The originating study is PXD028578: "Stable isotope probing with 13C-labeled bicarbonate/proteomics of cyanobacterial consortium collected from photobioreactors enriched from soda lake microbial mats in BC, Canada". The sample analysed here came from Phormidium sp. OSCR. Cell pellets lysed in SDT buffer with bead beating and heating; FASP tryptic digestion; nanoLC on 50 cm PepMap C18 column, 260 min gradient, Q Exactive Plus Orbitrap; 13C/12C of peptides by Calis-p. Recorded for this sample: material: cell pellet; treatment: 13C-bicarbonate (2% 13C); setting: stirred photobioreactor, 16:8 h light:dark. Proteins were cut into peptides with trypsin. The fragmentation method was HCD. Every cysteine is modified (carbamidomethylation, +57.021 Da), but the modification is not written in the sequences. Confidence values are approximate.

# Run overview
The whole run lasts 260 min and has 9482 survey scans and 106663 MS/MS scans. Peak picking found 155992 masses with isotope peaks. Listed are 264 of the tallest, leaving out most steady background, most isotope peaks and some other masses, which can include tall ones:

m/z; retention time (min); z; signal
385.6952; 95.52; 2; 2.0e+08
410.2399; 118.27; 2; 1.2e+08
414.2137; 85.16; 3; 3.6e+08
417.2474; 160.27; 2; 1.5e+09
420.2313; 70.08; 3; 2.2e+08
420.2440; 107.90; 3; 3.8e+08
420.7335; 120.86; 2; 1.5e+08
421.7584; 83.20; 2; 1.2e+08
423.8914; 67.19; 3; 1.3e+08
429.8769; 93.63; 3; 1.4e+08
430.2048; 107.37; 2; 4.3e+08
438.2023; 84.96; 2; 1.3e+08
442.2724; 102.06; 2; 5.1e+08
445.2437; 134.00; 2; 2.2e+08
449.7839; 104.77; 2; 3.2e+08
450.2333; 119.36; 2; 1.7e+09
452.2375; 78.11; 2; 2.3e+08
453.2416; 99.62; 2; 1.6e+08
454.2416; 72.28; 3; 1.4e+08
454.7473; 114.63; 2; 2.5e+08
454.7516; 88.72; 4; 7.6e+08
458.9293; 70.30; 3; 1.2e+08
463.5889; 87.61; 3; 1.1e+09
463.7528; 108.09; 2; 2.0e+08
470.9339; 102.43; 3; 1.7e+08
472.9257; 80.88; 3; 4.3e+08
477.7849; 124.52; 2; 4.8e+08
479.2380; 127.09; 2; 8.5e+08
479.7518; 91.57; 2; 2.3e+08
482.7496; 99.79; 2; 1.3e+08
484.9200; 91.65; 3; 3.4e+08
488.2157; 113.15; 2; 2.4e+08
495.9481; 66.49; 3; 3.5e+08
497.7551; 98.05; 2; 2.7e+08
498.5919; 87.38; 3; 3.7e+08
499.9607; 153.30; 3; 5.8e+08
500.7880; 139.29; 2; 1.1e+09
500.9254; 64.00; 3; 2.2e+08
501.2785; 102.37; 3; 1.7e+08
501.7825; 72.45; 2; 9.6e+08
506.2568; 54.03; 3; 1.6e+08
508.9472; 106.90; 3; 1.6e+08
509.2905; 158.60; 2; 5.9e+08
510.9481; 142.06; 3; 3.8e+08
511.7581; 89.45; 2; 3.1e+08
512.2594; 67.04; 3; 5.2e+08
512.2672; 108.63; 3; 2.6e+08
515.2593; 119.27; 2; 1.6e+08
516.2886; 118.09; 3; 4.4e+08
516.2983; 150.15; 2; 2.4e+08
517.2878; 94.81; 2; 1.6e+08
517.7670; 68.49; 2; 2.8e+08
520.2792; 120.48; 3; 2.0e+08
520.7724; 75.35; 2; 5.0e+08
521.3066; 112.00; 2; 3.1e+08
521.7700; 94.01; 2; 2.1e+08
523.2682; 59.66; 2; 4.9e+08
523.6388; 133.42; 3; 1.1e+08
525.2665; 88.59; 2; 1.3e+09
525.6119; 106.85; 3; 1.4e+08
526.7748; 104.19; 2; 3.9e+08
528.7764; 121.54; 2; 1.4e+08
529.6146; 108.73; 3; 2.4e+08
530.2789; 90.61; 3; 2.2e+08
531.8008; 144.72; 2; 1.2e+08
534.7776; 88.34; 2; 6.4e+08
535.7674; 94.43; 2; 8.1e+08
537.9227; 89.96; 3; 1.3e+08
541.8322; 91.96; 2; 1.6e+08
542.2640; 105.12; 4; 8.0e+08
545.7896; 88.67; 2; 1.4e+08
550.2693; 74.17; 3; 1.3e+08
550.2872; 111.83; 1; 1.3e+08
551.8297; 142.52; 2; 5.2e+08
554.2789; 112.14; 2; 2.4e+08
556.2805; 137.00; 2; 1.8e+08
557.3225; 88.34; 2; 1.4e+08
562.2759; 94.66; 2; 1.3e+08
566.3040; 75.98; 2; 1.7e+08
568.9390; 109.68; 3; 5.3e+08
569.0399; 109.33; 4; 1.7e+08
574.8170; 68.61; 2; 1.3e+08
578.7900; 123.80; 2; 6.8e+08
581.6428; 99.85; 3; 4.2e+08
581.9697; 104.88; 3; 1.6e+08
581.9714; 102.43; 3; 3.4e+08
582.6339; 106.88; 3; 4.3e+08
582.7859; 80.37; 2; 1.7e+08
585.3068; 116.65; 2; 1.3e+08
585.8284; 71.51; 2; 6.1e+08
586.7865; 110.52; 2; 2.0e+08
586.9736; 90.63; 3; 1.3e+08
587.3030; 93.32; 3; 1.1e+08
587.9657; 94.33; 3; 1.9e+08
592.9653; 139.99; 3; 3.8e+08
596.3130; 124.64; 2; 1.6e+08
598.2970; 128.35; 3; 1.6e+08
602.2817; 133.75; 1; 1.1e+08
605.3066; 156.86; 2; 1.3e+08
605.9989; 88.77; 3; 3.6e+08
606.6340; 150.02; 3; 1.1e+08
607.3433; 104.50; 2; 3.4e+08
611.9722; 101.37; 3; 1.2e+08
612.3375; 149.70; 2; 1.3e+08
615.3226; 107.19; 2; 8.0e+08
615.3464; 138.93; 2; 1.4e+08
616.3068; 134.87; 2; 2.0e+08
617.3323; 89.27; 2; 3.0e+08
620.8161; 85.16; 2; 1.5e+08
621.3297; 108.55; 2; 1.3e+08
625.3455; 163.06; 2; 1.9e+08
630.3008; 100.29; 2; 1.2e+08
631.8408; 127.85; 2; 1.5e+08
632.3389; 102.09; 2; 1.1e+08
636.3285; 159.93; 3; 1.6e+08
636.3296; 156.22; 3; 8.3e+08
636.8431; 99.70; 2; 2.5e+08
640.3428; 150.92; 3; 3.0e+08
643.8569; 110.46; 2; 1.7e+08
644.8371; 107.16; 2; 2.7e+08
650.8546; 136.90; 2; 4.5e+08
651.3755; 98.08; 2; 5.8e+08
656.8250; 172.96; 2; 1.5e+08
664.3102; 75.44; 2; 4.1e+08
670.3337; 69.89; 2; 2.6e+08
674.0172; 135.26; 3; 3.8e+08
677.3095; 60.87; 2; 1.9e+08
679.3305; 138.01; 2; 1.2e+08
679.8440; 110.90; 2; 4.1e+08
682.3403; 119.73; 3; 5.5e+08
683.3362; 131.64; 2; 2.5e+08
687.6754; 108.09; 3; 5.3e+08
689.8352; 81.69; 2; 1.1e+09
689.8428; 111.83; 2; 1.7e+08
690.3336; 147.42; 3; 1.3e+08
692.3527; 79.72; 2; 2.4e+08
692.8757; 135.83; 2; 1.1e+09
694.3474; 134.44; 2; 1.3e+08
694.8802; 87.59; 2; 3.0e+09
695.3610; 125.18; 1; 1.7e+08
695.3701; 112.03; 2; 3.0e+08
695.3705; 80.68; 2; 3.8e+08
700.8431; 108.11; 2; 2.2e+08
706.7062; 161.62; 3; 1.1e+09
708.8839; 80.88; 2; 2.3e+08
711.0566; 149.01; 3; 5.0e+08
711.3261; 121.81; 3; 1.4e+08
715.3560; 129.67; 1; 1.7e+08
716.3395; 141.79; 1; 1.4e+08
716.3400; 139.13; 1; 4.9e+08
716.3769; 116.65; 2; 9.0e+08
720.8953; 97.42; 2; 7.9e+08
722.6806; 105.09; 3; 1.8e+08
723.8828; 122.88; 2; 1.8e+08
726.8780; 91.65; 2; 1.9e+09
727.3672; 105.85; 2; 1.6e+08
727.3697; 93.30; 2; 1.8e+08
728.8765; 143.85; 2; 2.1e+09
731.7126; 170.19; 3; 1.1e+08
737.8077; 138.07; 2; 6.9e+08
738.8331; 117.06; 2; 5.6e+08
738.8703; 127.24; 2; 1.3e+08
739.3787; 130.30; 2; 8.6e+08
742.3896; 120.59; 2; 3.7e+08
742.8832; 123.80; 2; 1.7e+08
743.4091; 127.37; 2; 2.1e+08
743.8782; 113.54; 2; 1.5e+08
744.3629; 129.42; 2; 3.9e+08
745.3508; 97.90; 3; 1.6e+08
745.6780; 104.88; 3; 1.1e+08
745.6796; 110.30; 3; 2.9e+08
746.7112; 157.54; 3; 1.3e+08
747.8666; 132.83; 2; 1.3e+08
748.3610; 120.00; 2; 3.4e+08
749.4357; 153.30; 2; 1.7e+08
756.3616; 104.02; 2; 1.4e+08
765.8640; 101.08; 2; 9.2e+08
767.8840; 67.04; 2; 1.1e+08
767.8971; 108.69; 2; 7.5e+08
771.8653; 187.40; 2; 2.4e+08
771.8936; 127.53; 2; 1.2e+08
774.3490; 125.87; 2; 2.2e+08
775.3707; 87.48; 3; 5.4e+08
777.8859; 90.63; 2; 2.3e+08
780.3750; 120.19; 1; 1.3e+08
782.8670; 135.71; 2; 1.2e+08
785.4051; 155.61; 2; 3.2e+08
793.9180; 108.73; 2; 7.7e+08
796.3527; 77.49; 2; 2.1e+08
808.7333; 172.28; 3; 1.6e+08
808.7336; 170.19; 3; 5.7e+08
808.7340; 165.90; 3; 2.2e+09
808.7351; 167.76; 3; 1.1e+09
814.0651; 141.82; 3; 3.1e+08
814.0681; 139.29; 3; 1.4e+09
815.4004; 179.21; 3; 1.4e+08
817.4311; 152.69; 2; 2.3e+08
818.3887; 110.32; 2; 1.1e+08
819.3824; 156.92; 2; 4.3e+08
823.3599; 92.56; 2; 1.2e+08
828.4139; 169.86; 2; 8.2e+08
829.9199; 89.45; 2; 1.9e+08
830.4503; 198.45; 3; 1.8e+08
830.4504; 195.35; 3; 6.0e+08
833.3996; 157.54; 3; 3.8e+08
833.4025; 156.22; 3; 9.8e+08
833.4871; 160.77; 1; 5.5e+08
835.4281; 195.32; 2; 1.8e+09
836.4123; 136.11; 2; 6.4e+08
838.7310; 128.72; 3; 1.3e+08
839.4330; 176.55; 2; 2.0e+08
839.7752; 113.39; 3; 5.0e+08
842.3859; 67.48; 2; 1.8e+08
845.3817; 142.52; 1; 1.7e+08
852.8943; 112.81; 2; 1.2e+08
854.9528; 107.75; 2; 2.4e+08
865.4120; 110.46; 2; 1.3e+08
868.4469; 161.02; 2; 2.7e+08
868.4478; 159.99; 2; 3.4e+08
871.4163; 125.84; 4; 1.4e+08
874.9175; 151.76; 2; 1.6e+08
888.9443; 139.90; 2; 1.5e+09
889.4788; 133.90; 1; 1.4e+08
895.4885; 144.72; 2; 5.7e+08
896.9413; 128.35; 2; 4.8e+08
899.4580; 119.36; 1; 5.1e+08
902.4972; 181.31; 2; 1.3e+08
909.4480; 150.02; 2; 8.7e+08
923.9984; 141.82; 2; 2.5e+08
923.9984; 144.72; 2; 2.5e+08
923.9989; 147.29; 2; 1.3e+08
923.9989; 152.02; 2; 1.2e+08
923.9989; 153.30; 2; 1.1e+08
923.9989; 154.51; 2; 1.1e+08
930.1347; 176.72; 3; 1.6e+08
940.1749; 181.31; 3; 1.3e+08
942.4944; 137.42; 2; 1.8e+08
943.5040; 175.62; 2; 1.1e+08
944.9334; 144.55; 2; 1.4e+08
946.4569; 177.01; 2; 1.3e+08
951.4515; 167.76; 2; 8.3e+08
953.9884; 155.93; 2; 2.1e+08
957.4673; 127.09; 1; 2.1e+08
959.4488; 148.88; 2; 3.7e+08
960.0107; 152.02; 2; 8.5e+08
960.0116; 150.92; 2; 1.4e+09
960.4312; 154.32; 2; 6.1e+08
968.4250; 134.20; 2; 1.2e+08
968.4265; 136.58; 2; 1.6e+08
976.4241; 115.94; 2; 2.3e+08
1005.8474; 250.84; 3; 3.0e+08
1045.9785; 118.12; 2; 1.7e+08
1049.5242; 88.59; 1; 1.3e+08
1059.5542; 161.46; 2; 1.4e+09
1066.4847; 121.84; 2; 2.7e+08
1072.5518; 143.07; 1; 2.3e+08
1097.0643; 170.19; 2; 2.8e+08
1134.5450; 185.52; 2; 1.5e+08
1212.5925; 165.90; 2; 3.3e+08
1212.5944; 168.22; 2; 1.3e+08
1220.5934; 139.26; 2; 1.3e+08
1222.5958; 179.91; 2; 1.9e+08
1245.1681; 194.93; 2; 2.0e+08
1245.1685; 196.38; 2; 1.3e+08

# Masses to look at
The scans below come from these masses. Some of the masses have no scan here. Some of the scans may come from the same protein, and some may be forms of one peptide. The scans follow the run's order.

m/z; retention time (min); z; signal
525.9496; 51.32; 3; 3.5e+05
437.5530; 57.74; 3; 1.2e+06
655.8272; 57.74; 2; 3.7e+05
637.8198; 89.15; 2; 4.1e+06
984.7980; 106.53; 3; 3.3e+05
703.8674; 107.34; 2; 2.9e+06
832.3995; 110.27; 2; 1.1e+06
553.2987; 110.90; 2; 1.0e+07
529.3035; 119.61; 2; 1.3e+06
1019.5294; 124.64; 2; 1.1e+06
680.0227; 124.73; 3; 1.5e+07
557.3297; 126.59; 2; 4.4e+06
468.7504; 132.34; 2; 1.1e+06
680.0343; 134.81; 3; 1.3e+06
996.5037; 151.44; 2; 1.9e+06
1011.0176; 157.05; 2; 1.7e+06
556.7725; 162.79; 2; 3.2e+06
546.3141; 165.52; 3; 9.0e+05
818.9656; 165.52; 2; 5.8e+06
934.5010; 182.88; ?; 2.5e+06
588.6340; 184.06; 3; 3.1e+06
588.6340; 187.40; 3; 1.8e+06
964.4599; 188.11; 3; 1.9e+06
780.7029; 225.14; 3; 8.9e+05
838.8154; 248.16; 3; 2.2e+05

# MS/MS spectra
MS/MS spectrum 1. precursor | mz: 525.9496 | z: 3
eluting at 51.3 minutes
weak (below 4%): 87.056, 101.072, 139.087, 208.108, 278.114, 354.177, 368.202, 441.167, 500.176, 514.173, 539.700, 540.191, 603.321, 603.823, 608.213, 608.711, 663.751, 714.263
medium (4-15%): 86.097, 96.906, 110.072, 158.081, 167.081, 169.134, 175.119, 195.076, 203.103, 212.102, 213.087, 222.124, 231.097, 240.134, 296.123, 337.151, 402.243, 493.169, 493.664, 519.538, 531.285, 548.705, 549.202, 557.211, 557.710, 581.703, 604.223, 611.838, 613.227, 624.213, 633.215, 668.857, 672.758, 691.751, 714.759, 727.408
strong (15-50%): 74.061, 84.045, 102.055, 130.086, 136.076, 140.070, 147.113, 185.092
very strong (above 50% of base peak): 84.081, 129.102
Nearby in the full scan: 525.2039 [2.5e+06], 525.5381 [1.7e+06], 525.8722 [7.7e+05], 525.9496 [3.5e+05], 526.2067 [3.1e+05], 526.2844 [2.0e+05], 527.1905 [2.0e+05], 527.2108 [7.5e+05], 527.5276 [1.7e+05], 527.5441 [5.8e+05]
Marked peaks: 84.05 is a1 | 84.08 is immonium K-NH3 | 86.10 is immonium L/I | 87.06 is immonium N | 101.07 is immonium Q | 102.06 is immonium E | 175.12 is y1 | 222.12 is b2-H2O | 240.13 is b2 | 337.15 is b3-NH3 | 354.18 is b3 | 402.24 is y3 | 531.29 is y4 | 603.32 is y10-NH3²⁺ | 603.82 is y10-NH3²⁺ M+1 | 611.84 is y10²⁺ | 668.86 is y11²⁺ | 727.41 is y6
Assignment: (pyro)-QKNPNRQPVELNR 70% / anything else 30%

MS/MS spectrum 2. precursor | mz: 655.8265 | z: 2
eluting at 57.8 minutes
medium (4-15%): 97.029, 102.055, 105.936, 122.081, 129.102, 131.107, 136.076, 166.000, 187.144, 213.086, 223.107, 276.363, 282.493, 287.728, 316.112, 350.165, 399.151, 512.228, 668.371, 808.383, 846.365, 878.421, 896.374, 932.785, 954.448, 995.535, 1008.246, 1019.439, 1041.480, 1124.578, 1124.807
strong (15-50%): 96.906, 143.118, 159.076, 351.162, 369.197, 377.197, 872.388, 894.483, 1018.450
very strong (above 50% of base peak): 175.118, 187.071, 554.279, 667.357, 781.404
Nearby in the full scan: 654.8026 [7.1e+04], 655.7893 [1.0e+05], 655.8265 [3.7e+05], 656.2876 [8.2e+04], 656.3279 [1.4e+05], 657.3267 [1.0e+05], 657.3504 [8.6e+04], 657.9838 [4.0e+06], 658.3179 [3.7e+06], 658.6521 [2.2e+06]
Marked peaks: 102.06 is immonium E | 159.08 is a2 | 175.12 is y1 | 187.07 is b2 | 316.11 is b3 | 369.20 is y3 | 399.15 is b4-H2O | 512.23 is b5-H2O | 554.28 is y5 | 667.36 is y6 | 781.40 is y7 | 894.48 is y8 | 995.54 is y9 | 1124.58 is y10
Assignment: GEETLNLGQGHR 99%

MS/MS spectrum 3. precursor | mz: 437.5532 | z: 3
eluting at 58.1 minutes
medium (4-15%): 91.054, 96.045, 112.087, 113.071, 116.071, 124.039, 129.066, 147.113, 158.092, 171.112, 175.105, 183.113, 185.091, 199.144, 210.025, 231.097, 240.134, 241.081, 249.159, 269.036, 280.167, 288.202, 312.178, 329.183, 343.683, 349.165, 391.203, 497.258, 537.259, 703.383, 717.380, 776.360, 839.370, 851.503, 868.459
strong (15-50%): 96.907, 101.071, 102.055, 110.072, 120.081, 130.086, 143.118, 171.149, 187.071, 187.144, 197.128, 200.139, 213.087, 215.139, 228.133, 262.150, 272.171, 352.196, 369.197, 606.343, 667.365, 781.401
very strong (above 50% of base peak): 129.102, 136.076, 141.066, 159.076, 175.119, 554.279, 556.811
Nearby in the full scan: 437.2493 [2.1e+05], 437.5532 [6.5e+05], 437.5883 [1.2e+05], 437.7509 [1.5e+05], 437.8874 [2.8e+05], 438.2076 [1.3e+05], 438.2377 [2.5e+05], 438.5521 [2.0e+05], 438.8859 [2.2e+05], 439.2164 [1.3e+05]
Same neutral mass as scan 2, at another charge and at about the same time. Shared peaks include that scan's b2, y1, y3, y5, y6 and y7.
Marked peaks: 101.07 is immonium Q | 102.06 is immonium E | 110.07 is immonium H | 112.09 is immonium R-NH3 | 158.09 is y1-NH3 | 159.08 is a2 | 175.12 is y1 | 187.07 is b2 | 312.18 is y2 | 329.18 is int. TLN | 369.20 is y3 | 391.20 is y7²⁺ | 497.26 is y4 | 537.26 is y5-NH3 | 554.28 is y5 | 667.37 is y6 | 781.40 is y7
Assignment: GEETLNLGQGHR 99%

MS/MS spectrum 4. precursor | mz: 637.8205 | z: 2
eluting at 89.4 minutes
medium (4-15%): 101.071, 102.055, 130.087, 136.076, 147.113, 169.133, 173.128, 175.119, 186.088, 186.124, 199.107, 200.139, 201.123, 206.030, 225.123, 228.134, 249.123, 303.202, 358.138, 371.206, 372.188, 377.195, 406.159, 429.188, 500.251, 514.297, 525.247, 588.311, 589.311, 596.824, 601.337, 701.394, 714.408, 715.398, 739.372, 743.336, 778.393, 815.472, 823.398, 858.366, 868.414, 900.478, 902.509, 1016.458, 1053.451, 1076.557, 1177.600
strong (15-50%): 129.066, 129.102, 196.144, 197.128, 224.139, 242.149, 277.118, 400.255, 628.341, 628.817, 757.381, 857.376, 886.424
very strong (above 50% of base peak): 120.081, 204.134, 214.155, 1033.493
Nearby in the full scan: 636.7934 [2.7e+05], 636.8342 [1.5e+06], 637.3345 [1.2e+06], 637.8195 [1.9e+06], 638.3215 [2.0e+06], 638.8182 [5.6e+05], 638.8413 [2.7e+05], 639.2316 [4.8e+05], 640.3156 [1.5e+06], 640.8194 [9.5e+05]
Marked peaks: no assignments
Assignment: unidentified

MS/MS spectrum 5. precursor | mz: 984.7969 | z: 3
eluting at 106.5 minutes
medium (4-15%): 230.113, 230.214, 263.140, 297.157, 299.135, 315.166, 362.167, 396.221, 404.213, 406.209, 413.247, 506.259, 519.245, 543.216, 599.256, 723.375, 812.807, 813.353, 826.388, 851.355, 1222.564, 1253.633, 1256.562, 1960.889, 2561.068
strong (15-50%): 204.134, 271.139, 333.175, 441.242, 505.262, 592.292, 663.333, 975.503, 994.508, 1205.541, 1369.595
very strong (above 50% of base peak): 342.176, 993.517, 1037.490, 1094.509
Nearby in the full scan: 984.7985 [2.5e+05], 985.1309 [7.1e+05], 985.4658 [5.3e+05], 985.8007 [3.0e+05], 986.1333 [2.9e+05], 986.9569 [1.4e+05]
Marked peaks: 204.13 is y2 | 230.11 is int. TQ | 263.14 is int. VY | 271.14 is b3 | 315.17 is y3-H2O | 333.18 is y3 | 342.18 is b4 | 362.17 is int. PYT | 404.21 is y4 | 406.21 is int. YNK | 413.25 is a5 | 441.24 is b5 | 505.26 is y5 | 519.25 is y10²⁺ | 592.29 is y6 | 663.33 is y7 | 826.39 is y8 | 975.50 is b9-H2O | 993.52 is b9 | 1037.49 is y10 | 1094.51 is y11 | 1205.54 is y12-NH3 | 1222.56 is y12 | 1253.63 is b11 | 1256.56 is y22²⁺ | 1369.60 is y13
Assignment: AAQAVYNKFPYTTQM(ox)QGPNYASTAEGK 99%

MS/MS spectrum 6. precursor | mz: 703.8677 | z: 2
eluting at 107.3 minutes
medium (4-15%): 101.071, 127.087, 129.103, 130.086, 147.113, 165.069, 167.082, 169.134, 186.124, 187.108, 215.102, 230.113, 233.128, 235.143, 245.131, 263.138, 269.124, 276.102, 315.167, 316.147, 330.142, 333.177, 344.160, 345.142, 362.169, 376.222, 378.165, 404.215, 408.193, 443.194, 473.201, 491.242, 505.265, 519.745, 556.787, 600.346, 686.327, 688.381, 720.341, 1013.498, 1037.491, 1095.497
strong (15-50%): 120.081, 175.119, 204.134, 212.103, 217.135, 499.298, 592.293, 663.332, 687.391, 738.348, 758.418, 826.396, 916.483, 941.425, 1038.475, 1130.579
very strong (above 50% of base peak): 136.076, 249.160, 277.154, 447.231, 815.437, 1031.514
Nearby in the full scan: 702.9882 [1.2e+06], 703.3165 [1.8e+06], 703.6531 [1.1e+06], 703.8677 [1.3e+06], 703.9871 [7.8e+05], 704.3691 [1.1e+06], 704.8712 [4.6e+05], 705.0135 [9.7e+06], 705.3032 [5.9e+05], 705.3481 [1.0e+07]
Marked peaks: 136.08 is immonium Y | 175.12 is y1 | 187.11 is int. VD-CO | 212.10 is int. PN | 215.10 is int. VD | 230.11 is int. TGA | 235.14 is int. YV-CO | 249.16 is a2 | 263.14 is int. YV | 277.15 is b2 | 345.14 is int. DTGA | 376.22 is b3 | 378.17 is int. YVD | 499.30 is y4 | 556.79 is y11-H2O²⁺ | 592.29 is b5 | 600.35 is y5 | 758.42 is y7 | 815.44 is y8 | 916.48 is y9 | 1013.50 is y10-H2O | 1031.51 is y10 | 1130.58 is y11
Assignment: LYVDTGASTPNLR 99%
From: Uncharacterized protein (Osc7112_0941, K9VDG5, Phormidium nigroviride)
Apparently also in the isolation window: FPYTTQM(ox)QGPNYASTAEGK/3 at m/z 702.99, with 147.11 is y1 | 204.13 is y2 | 245.13 is b2 | 333.18 is y3 | 404.22 is y4 | 408.19 is b3 | 505.27 is y5 | 663.33 is y7 | 738.35 is b6 | 826.40 is y8 | 1037.49 is y10

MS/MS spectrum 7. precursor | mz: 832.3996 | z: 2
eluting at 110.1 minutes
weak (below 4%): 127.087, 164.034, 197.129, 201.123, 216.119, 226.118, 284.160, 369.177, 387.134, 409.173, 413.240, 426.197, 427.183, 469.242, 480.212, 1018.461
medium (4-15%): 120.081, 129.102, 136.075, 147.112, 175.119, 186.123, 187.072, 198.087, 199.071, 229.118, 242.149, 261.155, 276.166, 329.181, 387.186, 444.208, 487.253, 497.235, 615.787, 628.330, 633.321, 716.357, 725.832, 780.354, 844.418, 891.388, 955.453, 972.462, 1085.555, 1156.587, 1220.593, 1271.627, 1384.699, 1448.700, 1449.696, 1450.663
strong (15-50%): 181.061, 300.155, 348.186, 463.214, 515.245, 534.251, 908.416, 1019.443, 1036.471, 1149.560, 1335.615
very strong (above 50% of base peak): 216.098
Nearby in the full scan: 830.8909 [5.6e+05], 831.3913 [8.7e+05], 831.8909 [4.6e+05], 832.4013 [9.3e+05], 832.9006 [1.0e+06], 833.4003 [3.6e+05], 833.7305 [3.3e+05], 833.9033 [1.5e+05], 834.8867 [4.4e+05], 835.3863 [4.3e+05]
Marked peaks: 129.10 is y1-H2O | 147.11 is y1 | 187.07 is int. DA | 198.09 is b2-H2O | 199.07 is b2-NH3 | 201.12 is int. LD-CO | 216.10 is b2 | 229.12 is int. LD | 242.15 is int. QL | 261.16 is y2 | 300.16 is int. LDA | 329.18 is b3 | 348.19 is y3 | 413.24 is int. LDAL | 426.20 is b4-H2O | 427.18 is b4-NH3 | 444.21 is b4 | 463.21 is y4 | 487.25 is a5 | 497.24 is b5-H2O | 515.25 is b5 | 534.25 is y5 | 628.33 is b6 | 633.32 is y6 | 716.36 is y7-CH4SO | 780.35 is y7 | 844.42 is y8-CH4SO | 891.39 is y8-NH3 | 908.42 is y8 | 1018.46 is y9-H2O | 1019.44 is y9-NH3 | 1036.47 is y9 | 1085.56 is y10-CH4SO | 1149.56 is y10 | 1156.59 is y11-CH4SO | 1220.59 is y11 | 1271.63 is y12-CH4SO | 1335.62 is y12 | 1384.70 is y13-CH4SO | 1448.70 is y13 | 1449.70 is y13 M+1
Assignment: SQLDALQQM(ox)VADSNK 99%

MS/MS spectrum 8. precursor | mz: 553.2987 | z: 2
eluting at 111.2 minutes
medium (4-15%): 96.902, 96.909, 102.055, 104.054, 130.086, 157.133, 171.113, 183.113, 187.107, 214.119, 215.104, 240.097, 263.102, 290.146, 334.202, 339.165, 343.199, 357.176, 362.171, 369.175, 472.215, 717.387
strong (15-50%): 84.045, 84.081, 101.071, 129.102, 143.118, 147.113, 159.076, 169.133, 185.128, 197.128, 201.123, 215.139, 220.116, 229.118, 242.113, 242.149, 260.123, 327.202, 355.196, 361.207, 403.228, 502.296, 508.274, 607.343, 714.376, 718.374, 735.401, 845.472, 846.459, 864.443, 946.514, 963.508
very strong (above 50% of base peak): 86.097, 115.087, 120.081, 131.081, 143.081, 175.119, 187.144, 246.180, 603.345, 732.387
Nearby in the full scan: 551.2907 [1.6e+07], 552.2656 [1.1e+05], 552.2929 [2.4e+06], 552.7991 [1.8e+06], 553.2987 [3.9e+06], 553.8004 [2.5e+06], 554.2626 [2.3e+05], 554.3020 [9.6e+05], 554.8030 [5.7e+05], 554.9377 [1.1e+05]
Marked peaks: 84.05 is immonium E-H2O | 84.08 is immonium K-NH3 | 101.07 is immonium Q | 102.06 is immonium E | 115.09 is a2 | 120.08 is immonium F | 129.10 is y1-H2O | 130.09 is y1-NH3 | 143.08 is b2 | 147.11 is y1 | 242.15 is b3 | 246.18 is y2 | 339.17 is int. VEQ-H2O | 343.20 is y3-H2O | 357.18 is int. VEQ | 361.21 is y3 | 362.17 is int. VFD | 508.27 is y4 | 607.34 is y5 | 717.39 is y6-H2O | 718.37 is y6-NH3 | 735.40 is y6 | 864.44 is y7 | 963.51 is y8
Assignment: AAVEQVFDVK 99%

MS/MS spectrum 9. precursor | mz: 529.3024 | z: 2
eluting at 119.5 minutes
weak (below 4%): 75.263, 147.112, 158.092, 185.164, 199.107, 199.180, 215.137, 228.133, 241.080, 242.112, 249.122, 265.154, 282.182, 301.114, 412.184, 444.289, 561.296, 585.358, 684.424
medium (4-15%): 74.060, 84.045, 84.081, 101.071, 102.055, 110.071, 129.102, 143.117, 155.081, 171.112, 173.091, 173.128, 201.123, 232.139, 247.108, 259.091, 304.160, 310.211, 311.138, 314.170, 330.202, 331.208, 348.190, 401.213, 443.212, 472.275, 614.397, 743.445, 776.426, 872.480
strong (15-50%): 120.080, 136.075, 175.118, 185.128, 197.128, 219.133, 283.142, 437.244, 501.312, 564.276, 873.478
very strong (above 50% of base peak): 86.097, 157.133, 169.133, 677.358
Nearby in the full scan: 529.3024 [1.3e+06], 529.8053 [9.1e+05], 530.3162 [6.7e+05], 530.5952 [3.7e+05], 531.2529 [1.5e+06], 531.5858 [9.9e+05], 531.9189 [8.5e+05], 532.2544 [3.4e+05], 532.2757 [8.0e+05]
Marked peaks: 84.05 is immonium E-H2O | 86.10 is immonium L/I | 102.06 is immonium E | 136.08 is immonium Y | 157.13 is a2 | 158.09 is y1-NH3 | 169.13 is int. PV-CO | 175.12 is y1 | 185.13 is b2 | 197.13 is int. PV | 282.18 is b3 | 304.16 is y2 | 310.21 is int. LPV | 401.21 is y3 | 437.24 is y7²⁺ | 564.28 is y4 | 677.36 is y5 | 776.43 is y6 | 873.48 is y7
Assignment: ALPVIYPER 90%

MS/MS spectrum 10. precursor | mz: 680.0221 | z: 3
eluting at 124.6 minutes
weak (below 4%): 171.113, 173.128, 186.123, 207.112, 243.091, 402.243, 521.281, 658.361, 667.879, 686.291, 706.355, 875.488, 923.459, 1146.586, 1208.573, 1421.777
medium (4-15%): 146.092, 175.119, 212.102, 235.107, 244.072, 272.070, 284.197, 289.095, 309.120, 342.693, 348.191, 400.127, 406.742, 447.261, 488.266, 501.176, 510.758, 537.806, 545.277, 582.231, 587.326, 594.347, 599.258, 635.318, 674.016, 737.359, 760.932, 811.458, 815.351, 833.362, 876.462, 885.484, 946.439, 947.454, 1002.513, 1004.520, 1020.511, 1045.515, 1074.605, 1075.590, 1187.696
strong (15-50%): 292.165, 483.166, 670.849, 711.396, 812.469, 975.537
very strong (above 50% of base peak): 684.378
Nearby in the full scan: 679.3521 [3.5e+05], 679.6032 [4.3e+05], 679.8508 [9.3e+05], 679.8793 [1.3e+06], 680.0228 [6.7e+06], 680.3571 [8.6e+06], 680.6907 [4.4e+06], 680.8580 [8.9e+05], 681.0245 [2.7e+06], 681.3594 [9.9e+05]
Marked peaks: 171.11 is int. GI | 175.12 is y1 | 207.11 is int. SF-CO | 235.11 is int. SF | 272.07 is b2-NH3 | 289.10 is b2 | 292.17 is int. YK | 342.69 is y7²⁺ | 348.19 is int. SFI | 400.13 is b3-NH3 | 402.24 is y4 | 406.74 is y8²⁺ | 447.26 is int. VSFI | 488.27 is y9²⁺ | 501.18 is b4-NH3 | 537.81 is y10²⁺ | 587.33 is y6 | 594.35 is y11²⁺ | 599.26 is b5-H2O | 667.88 is y12²⁺ | 674.02 is precursor-H2O³⁺ | 684.38 is y7 | 686.29 is b6-H2O | 711.40 is y13²⁺ | 760.93 is y14²⁺ | 811.46 is y15²⁺ | 812.47 is y8 | 833.36 is b7-H2O | 875.49 is y16²⁺ | 923.46 is b17-H2O²⁺ | 946.44 is b8-H2O | 975.54 is y9 | 1045.52 is b9-H2O | 1074.61 is y10 | 1187.70 is y11 | 1208.57 is b10-H2O | 1421.78 is y13
Assignment: QCQTVSFIVYKPGQGIGR 99%

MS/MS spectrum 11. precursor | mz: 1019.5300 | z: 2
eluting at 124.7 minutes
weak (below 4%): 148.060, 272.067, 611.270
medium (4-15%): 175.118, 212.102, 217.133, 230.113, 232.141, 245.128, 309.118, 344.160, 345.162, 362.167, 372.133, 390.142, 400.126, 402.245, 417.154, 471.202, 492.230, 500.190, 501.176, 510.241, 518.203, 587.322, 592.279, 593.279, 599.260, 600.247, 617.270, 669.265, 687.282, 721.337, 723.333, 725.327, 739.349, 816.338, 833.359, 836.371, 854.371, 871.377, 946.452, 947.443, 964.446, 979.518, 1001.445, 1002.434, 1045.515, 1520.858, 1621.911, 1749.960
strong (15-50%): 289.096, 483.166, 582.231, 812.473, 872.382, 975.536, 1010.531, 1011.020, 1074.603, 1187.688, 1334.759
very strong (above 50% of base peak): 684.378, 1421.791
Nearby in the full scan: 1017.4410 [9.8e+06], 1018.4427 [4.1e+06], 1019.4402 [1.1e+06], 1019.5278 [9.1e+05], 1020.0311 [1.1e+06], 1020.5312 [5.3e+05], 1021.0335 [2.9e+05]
The same neutral mass as scan 10, in a different charge state and at about the same time. Recurring here: that scan's y4, y6, y7, y8, y9, y10, y11 and y13.
Marked peaks: 175.12 is y1 | 212.10 is int. QT-H2O | 230.11 is int. QT | 232.14 is y2 | 272.07 is b2-NH3 | 289.10 is b2 | 372.13 is int. CQT-H2O | 390.14 is int. CQT | 400.13 is b3-NH3 | 402.25 is y4 | 417.15 is b3 | 500.19 is b4-H2O | 501.18 is b4-NH3 | 518.20 is b4 | 587.32 is y6 | 599.26 is b5-H2O | 600.25 is b5-NH3 | 617.27 is b5 | 684.38 is y7 | 687.28 is b6-NH3 | 812.47 is y8 | 833.36 is b7-H2O | 946.45 is b8-H2O | 964.45 is b8 | 975.54 is y9 | 1010.53 is precursor-H2O²⁺ | 1011.02 is precursor-NH3²⁺ | 1045.52 is b9-H2O | 1074.60 is y10 | 1187.69 is y11 | 1334.76 is y12 | 1421.79 is y13 | 1520.86 is y14 | 1621.91 is y15 | 1749.96 is y16
Assignment: QCQTVSFIVYKPGQGIGR 99%

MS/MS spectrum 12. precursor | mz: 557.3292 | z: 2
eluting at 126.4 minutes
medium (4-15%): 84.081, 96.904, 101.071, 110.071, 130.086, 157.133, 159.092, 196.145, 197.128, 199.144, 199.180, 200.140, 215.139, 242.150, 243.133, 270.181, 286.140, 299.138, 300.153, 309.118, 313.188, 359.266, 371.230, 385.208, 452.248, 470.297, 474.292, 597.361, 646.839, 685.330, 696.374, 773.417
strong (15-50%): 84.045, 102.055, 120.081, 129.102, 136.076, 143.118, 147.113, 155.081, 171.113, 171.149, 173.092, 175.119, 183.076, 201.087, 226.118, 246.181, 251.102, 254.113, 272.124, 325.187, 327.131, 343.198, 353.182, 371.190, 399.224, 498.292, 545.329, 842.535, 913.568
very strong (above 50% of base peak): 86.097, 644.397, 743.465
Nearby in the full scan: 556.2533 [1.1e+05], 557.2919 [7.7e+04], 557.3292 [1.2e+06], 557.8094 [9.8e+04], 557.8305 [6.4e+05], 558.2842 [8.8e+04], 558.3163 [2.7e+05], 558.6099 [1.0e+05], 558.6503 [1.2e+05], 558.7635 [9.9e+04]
Marked peaks: 84.05 is immonium E-H2O | 84.08 is immonium K-NH3 | 86.10 is immonium L/I | 102.06 is a1 | 129.10 is y1-H2O | 130.09 is y1-NH3 | 143.12 is int. AV-CO | 147.11 is y1 | 171.11 is int. AV | 171.15 is int. VV-CO | 173.09 is a2 | 183.08 is b2-H2O | 199.14 is int. VV | 201.09 is b2 | 242.15 is int. AAV | 246.18 is y2 | 254.11 is b3-H2O | 270.18 is int. AVV | 272.12 is b3 | 286.14 is int. VAD | 300.15 is int. ADI | 343.20 is a4 | 353.18 is b4-H2O | 359.27 is y3 | 371.19 is b4 | 385.21 is int. VVAD | 399.22 is int. VADI | 452.25 is b5-H2O | 474.29 is y4 | 545.33 is y5 | 644.40 is y6 | 743.47 is y7 | 842.54 is y8 | 913.57 is y9
Assignment: EAAVVVADIVK 99%

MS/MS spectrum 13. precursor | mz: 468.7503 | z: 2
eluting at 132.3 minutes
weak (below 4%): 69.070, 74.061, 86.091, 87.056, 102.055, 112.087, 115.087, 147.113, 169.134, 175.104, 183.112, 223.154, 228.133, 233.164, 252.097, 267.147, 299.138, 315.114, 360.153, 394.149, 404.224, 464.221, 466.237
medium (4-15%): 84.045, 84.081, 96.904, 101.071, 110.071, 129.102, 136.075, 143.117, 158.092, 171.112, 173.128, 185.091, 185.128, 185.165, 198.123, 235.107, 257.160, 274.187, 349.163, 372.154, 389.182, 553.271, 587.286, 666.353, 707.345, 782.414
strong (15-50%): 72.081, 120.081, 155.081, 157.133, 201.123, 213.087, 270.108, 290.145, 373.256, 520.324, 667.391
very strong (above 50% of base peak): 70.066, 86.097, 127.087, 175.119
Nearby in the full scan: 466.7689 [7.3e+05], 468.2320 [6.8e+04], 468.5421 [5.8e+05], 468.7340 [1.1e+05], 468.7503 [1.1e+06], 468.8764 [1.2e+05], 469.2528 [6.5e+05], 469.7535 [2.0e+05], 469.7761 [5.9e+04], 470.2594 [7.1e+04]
Marked peaks: 70.07 is immonium P | 72.08 is immonium V | 112.09 is immonium R-NH3 | 120.08 is immonium F | 127.09 is a2 | 155.08 is b2 | 158.09 is y1-NH3 | 175.12 is y1 | 185.09 is int. PD-CO | 213.09 is int. PD | 252.10 is b3-H2O | 257.16 is y2-NH3 | 270.11 is b3 | 274.19 is y2 | 360.15 is int. PDF | 373.26 is y3 | 520.32 is y4 | 667.39 is y5 | 782.41 is y6
Assignment: GPDFFVVR 99%

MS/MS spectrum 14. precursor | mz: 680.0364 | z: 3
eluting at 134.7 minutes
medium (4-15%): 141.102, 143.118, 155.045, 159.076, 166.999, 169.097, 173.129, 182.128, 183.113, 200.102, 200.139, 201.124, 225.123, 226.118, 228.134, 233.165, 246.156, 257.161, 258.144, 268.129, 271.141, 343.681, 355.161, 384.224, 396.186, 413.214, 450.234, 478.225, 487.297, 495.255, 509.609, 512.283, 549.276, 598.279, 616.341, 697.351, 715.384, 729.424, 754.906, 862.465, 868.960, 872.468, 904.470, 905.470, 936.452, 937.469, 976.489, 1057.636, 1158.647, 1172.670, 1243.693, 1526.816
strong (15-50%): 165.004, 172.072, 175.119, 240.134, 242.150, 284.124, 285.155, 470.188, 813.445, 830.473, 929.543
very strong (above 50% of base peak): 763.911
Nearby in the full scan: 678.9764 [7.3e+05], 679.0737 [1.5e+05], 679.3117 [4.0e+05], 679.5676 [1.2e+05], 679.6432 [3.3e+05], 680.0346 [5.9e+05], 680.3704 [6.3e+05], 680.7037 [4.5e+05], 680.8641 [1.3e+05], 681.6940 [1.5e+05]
Marked peaks: 141.10 is int. PA-CO | 155.05 is b2-NH3 | 169.10 is int. PA | 172.07 is b2 | 175.12 is y1 | 200.14 is int. KA | 228.13 is int. NI | 242.15 is int. IQ | 246.16 is y2 | 257.16 is a3 | 268.13 is b3-NH3 | 284.12 is int. PAD | 285.16 is b3 | 355.16 is int. PADA | 396.19 is b4-NH3 | 413.21 is b4 | 470.19 is int. PADAD | 495.26 is b5-NH3 | 512.28 is b5 | 598.28 is int. PADADK | 715.38 is y13²⁺ | 754.91 is y14-H2O²⁺ | 763.91 is y14²⁺ | 813.45 is y15²⁺ | 868.96 is y16-NH3²⁺ | 929.54 is y8 | 1057.64 is y9 | 1172.67 is y10 | 1243.69 is y11 | 1526.82 is y14
Assignment: GNIQVPADADKATLERLAR 99%

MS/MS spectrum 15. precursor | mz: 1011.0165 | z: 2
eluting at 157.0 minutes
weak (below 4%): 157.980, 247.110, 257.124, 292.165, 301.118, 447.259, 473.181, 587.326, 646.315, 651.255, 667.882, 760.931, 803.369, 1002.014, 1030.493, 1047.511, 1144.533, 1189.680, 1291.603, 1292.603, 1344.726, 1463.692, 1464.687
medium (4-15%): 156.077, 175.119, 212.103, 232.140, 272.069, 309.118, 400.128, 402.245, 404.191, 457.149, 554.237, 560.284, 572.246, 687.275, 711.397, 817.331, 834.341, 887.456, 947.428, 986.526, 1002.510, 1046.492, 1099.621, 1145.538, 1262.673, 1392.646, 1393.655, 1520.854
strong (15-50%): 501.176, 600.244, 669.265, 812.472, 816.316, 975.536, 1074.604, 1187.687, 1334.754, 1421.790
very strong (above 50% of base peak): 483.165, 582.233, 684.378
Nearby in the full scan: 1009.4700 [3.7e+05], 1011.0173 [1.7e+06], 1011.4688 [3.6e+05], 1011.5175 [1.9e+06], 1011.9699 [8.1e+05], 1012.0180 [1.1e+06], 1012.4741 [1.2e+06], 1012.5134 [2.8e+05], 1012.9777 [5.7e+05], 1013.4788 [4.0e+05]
Compared with scan 10, the neutral mass is about 17.03 Da lighter. Shared peaks include scan 10's y8, y9, y10, y11, y12²⁺, y13, y13²⁺ and y14²⁺. Moved by the same mass: that scan's b2 to 272.07.
Marked peaks: 175.12 is y1 | 232.14 is y2 | 272.07 is b2 | 292.17 is int. YK | 400.13 is b3 | 402.25 is y4 | 447.26 is int. VSFI | 473.18 is a4 | 483.17 is b4-H2O | 501.18 is b4 | 572.25 is a5 | 582.23 is b5-H2O | 587.33 is y6 | 600.24 is b5 | 667.88 is y12²⁺ | 669.27 is b6-H2O | 684.38 is y7 | 687.28 is b6 | 711.40 is y13²⁺ | 760.93 is y14²⁺ | 812.47 is y8 | 834.34 is b7 | 947.43 is b8 | 975.54 is y9 | 1002.01 is precursor-H2O²⁺ | 1002.51 is precursor-NH3²⁺ | 1046.49 is b9 | 1074.60 is y10 | 1187.69 is y11 | 1334.75 is y12 | 1421.79 is y13 | 1520.85 is y14
Assignment: (pyro)-QCQTVSFIVYKPGQGIGR 99%

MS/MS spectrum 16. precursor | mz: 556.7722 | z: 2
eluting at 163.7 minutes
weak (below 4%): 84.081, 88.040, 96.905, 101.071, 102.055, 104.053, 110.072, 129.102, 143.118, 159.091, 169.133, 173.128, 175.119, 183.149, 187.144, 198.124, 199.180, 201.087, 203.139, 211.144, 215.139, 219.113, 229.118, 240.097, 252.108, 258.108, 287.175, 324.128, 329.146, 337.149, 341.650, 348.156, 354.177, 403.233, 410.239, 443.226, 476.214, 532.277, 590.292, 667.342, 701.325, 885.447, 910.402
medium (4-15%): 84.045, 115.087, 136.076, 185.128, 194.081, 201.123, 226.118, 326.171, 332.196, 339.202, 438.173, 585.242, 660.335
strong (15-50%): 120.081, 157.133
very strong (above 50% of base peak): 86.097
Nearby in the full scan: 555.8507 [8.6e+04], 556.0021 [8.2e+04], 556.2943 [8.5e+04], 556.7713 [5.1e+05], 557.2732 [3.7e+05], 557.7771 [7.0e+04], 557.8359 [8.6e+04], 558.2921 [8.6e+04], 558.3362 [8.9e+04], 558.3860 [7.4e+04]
Marked peaks: no assignments
Assignment: no reliable match

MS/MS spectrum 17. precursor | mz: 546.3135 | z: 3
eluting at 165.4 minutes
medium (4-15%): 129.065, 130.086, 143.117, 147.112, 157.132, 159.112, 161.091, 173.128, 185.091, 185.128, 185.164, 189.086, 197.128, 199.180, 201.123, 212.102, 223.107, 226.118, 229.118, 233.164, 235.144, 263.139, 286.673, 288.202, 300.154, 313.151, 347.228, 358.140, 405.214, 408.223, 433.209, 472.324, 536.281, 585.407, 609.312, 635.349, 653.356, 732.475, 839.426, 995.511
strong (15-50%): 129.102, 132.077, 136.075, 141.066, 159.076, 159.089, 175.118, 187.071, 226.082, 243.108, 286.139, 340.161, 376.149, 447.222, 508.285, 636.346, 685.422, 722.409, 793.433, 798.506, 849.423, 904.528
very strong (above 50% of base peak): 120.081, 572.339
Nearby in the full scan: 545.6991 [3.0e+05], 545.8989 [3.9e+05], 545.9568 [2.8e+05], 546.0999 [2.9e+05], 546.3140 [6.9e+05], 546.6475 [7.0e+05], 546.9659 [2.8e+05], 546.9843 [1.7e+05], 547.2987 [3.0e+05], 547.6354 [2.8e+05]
Marked peaks: 129.10 is y1-H2O | 130.09 is y1-NH3 | 147.11 is y1 | 159.08 is a2 | 187.07 is b2 | 286.67 is y5²⁺ | 313.15 is int. PQS | 340.16 is int. PNQ | 347.23 is y3 | 572.34 is y5 | 653.36 is int. PNQLTV | 685.42 is y6 | 798.51 is y7 | 839.43 is b8
Assignment: ADPNQLTVILPQSLK 90%

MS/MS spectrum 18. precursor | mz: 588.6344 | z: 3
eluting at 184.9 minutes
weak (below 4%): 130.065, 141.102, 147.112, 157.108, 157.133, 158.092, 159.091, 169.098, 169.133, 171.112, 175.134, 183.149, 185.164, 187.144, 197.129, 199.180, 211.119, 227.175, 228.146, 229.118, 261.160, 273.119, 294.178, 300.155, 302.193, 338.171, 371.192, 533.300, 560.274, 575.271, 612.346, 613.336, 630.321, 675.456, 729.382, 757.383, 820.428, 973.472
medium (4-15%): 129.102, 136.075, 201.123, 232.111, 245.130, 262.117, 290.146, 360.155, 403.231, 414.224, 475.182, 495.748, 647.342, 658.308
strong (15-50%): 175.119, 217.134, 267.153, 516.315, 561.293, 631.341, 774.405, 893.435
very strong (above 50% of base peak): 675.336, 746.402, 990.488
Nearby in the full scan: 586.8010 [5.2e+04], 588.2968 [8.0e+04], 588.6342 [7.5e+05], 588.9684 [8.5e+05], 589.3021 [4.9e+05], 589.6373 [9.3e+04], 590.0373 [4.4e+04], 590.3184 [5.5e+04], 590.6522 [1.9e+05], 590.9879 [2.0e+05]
Marked peaks: 157.11 is y1-H2O | 158.09 is y1-NH3 | 159.09 is immonium W | 169.13 is int. VP-CO | 175.12 is y1 | 197.13 is int. VP | 199.18 is int. II-CO | 201.12 is int. DI-CO | 211.12 is b2-NH3 | 217.13 is int. PF-CO | 227.18 is int. II | 228.15 is b2 | 229.12 is int. DI | 245.13 is int. PF | 262.12 is int. FN | 273.12 is y2-NH3 | 290.15 is y2 | 338.17 is b5²⁺ | 360.16 is int. PFD | 403.23 is y3 | 414.22 is b3 | 475.18 is int. PFDD | 495.75 is y8²⁺ | 516.32 is y4 | 533.30 is a4 | 561.29 is b4 | 613.34 is y5-H2O | 631.34 is y5 | 647.34 is a5 | 658.31 is b5-NH3 | 675.34 is b5 | 757.38 is b6-NH3 | 774.41 is b6 | 893.44 is y7 | 990.49 is y8
Assignment: RAWFNVPFDDIIDR 99%

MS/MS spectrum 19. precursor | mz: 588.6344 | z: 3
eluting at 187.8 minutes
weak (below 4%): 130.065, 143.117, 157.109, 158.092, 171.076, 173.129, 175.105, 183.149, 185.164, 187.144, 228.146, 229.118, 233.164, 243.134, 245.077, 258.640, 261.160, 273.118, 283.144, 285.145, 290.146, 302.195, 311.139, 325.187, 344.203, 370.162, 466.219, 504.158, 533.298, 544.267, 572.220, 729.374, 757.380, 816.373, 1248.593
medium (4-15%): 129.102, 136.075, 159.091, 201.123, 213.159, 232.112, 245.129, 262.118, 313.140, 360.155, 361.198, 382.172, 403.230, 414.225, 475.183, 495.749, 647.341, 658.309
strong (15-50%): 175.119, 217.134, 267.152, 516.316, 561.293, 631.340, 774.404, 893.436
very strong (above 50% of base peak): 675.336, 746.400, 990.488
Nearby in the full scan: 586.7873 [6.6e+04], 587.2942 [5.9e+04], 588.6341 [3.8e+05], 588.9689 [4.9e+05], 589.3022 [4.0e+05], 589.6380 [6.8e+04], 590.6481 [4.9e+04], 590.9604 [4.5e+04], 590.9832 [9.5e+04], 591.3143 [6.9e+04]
Same precursor as scan 18, but 3 min later. Recurring here: that scan's y1, y2, y3, y4, y5, y7, y8 and y8²⁺.
Marked peaks: 157.11 is y1-H2O | 158.09 is y1-NH3 | 159.09 is immonium W | 175.12 is y1 | 201.12 is int. DI-CO | 217.13 is int. PF-CO | 228.15 is b2 | 229.12 is int. DI | 245.13 is int. PF | 262.12 is int. FN | 273.12 is y2-NH3 | 290.15 is y2 | 360.16 is int. PFD | 403.23 is y3 | 414.23 is b3 | 475.18 is int. PFDD | 495.75 is y8²⁺ | 516.32 is y4 | 533.30 is a4 | 544.27 is b4-NH3 | 561.29 is b4 | 631.34 is y5 | 647.34 is a5 | 658.31 is b5-NH3 | 675.34 is b5 | 757.38 is b6-NH3 | 774.40 is b6 | 893.44 is y7 | 990.49 is y8
Assignment: RAWFNVPFDDIIDR 99%

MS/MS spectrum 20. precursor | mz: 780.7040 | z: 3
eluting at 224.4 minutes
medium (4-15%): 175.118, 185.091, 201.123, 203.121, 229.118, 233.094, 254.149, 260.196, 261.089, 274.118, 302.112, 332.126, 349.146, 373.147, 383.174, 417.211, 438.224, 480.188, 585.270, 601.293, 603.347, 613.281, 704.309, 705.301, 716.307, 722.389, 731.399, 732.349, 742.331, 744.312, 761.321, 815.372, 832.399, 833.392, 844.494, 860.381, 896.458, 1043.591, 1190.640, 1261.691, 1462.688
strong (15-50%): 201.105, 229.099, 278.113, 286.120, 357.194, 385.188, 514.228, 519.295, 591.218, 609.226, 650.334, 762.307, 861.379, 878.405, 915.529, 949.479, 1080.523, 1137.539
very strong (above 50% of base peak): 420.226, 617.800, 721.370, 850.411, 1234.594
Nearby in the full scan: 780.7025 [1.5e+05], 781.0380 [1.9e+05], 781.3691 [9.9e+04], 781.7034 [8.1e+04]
Marked peaks: 201.11 is int. PM-CO | 201.12 is int. VE-CO | 229.10 is int. PM | 229.12 is int. VE | 233.09 is a2 | 254.15 is int. GVP | 260.20 is y2 | 261.09 is b2 | 274.12 is int. CL | 278.11 is int. YN | 286.12 is int. MPG | 332.13 is int. EAM | 349.15 is int. YNA | 383.17 is int. PMPG | 385.19 is int. GVPM | 420.23 is y3 | 480.19 is int. MYNA | 514.23 is int. PGMVE | 519.30 is y4 | 585.27 is int. PGMVEA | 591.22 is b5-H2O | 609.23 is b5 | 613.28 is int. PMPGMV | 617.80 is y11²⁺ | 650.33 is y5 | 704.31 is b6-H2O | 721.37 is y6 | 761.32 is b7-H2O | 762.31 is b7-NH3 | 832.40 is y7-H2O | 833.39 is y7-NH3 | 850.41 is y7 | 861.38 is b8-NH3 | 878.41 is b8 | 949.48 is y8 | 1080.52 is y9 | 1137.54 is y10 | 1234.59 is y11 | 1462.69 is y13
Assignment: EMYNALGVPMPGMVEAMVCLK 99%

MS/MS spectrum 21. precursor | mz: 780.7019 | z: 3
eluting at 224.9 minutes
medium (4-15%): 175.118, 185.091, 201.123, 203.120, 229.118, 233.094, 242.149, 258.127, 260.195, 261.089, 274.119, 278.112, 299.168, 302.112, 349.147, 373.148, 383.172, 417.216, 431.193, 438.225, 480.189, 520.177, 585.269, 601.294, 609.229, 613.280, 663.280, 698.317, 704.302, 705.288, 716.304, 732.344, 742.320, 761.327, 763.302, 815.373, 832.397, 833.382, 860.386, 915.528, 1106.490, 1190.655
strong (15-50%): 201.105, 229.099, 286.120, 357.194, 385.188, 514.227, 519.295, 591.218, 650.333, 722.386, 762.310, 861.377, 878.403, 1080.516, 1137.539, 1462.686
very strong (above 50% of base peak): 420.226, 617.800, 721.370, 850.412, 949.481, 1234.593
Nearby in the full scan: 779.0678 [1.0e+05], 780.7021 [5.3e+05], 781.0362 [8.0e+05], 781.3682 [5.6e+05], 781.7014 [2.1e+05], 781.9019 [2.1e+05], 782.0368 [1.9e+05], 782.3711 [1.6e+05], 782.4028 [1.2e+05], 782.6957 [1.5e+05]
The same precursor as scan 20. The peaks in common include that scan's y6, y7, y8, y9, y10, y11, y11²⁺ and y13.
Marked peaks: 201.11 is int. PM-CO | 201.12 is int. VE-CO | 229.10 is int. PM | 229.12 is int. VE | 233.09 is a2 | 242.15 is int. ALG | 260.20 is y2 | 261.09 is b2 | 274.12 is int. CL | 278.11 is int. YN | 286.12 is int. MPG | 299.17 is int. NAL | 349.15 is int. YNA | 383.17 is int. PMPG | 385.19 is int. GVPM | 420.23 is y3 | 431.19 is int. MVEA | 480.19 is int. MYNA | 514.23 is int. PGMVE | 519.30 is y4 | 585.27 is int. PGMVEA | 591.22 is b5-H2O | 609.23 is b5 | 613.28 is int. PMPGMV | 617.80 is y11²⁺ | 650.33 is y5 | 704.30 is b6-H2O | 705.29 is b6-NH3 | 721.37 is y6 | 761.33 is b7-H2O | 762.31 is b7-NH3 | 832.40 is y7-H2O | 833.38 is y7-NH3 | 850.41 is y7 | 860.39 is b8-H2O | 861.38 is b8-NH3 | 878.40 is b8 | 949.48 is y8 | 1080.52 is y9 | 1106.49 is b10 | 1137.54 is y10 | 1234.59 is y11 | 1462.69 is y13
Assignment: EMYNALGVPMPGMVEAMVCLK 99%

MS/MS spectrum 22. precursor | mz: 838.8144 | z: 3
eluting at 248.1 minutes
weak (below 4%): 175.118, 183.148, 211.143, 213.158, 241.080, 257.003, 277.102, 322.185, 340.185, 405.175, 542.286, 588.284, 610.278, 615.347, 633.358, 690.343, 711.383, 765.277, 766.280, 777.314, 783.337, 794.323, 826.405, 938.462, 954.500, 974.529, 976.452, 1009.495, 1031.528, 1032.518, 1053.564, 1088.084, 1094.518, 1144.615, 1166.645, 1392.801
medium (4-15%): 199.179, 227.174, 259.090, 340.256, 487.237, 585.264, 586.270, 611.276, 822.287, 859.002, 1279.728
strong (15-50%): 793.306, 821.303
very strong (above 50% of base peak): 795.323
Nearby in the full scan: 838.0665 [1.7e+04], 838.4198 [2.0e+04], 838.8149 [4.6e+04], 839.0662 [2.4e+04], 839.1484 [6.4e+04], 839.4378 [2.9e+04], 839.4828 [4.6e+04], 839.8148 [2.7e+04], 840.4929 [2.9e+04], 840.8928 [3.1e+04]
Marked peaks: 175.12 is y1 | 199.18 is a2 | 227.17 is b2 | 322.19 is y2 | 340.26 is b3 | 711.38 is y5 | 826.41 is y6 | 859.00 is y14²⁺ | 954.50 is y7 | 1031.53 is y17²⁺ | 1053.56 is y8 | 1088.08 is y18²⁺ | 1144.62 is y19²⁺ | 1166.65 is y9 | 1279.73 is y10 | 1392.80 is y11
Assignment: LLLIDDDPNLILLVKDFLEFR 99%

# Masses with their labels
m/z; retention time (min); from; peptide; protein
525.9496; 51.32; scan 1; (pyro)-QKNPNRQPVELNR (uncertain); -
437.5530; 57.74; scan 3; GEETLNLGQGHR; -
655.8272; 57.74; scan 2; GEETLNLGQGHR; -
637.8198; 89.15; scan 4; unknown; -
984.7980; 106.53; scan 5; AAQAVYNKFPYTTQM(ox)QGPNYASTAEGK; -
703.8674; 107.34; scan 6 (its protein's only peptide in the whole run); LYVDTGASTPNLR; Uncharacterized protein (K9VDG5) (rests on one peptide)
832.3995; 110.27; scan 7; SQLDALQQM(ox)VADSNK; -
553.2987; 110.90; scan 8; AAVEQVFDVK; -
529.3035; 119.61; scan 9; ALPVIYPER; -
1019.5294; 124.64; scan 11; QCQTVSFIVYKPGQGIGR; -
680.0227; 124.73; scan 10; QCQTVSFIVYKPGQGIGR; -
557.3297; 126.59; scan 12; EAAVVVADIVK; -
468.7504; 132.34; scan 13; GPDFFVVR; -
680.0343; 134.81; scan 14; GNIQVPADADKATLERLAR; -
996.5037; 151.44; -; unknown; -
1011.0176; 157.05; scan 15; (pyro)-QCQTVSFIVYKPGQGIGR; -
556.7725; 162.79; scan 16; unknown; -
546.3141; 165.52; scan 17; ADPNQLTVILPQSLK; -
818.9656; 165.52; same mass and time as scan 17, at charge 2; ADPNQLTVILPQSLK; -
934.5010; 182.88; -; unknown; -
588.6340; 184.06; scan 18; RAWFNVPFDDIIDR; -
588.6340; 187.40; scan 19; RAWFNVPFDDIIDR; -
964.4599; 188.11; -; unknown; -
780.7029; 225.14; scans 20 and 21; EMYNALGVPMPGMVEAMVCLK; -
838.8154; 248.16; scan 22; LLLIDDDPNLILLVKDFLEFR; -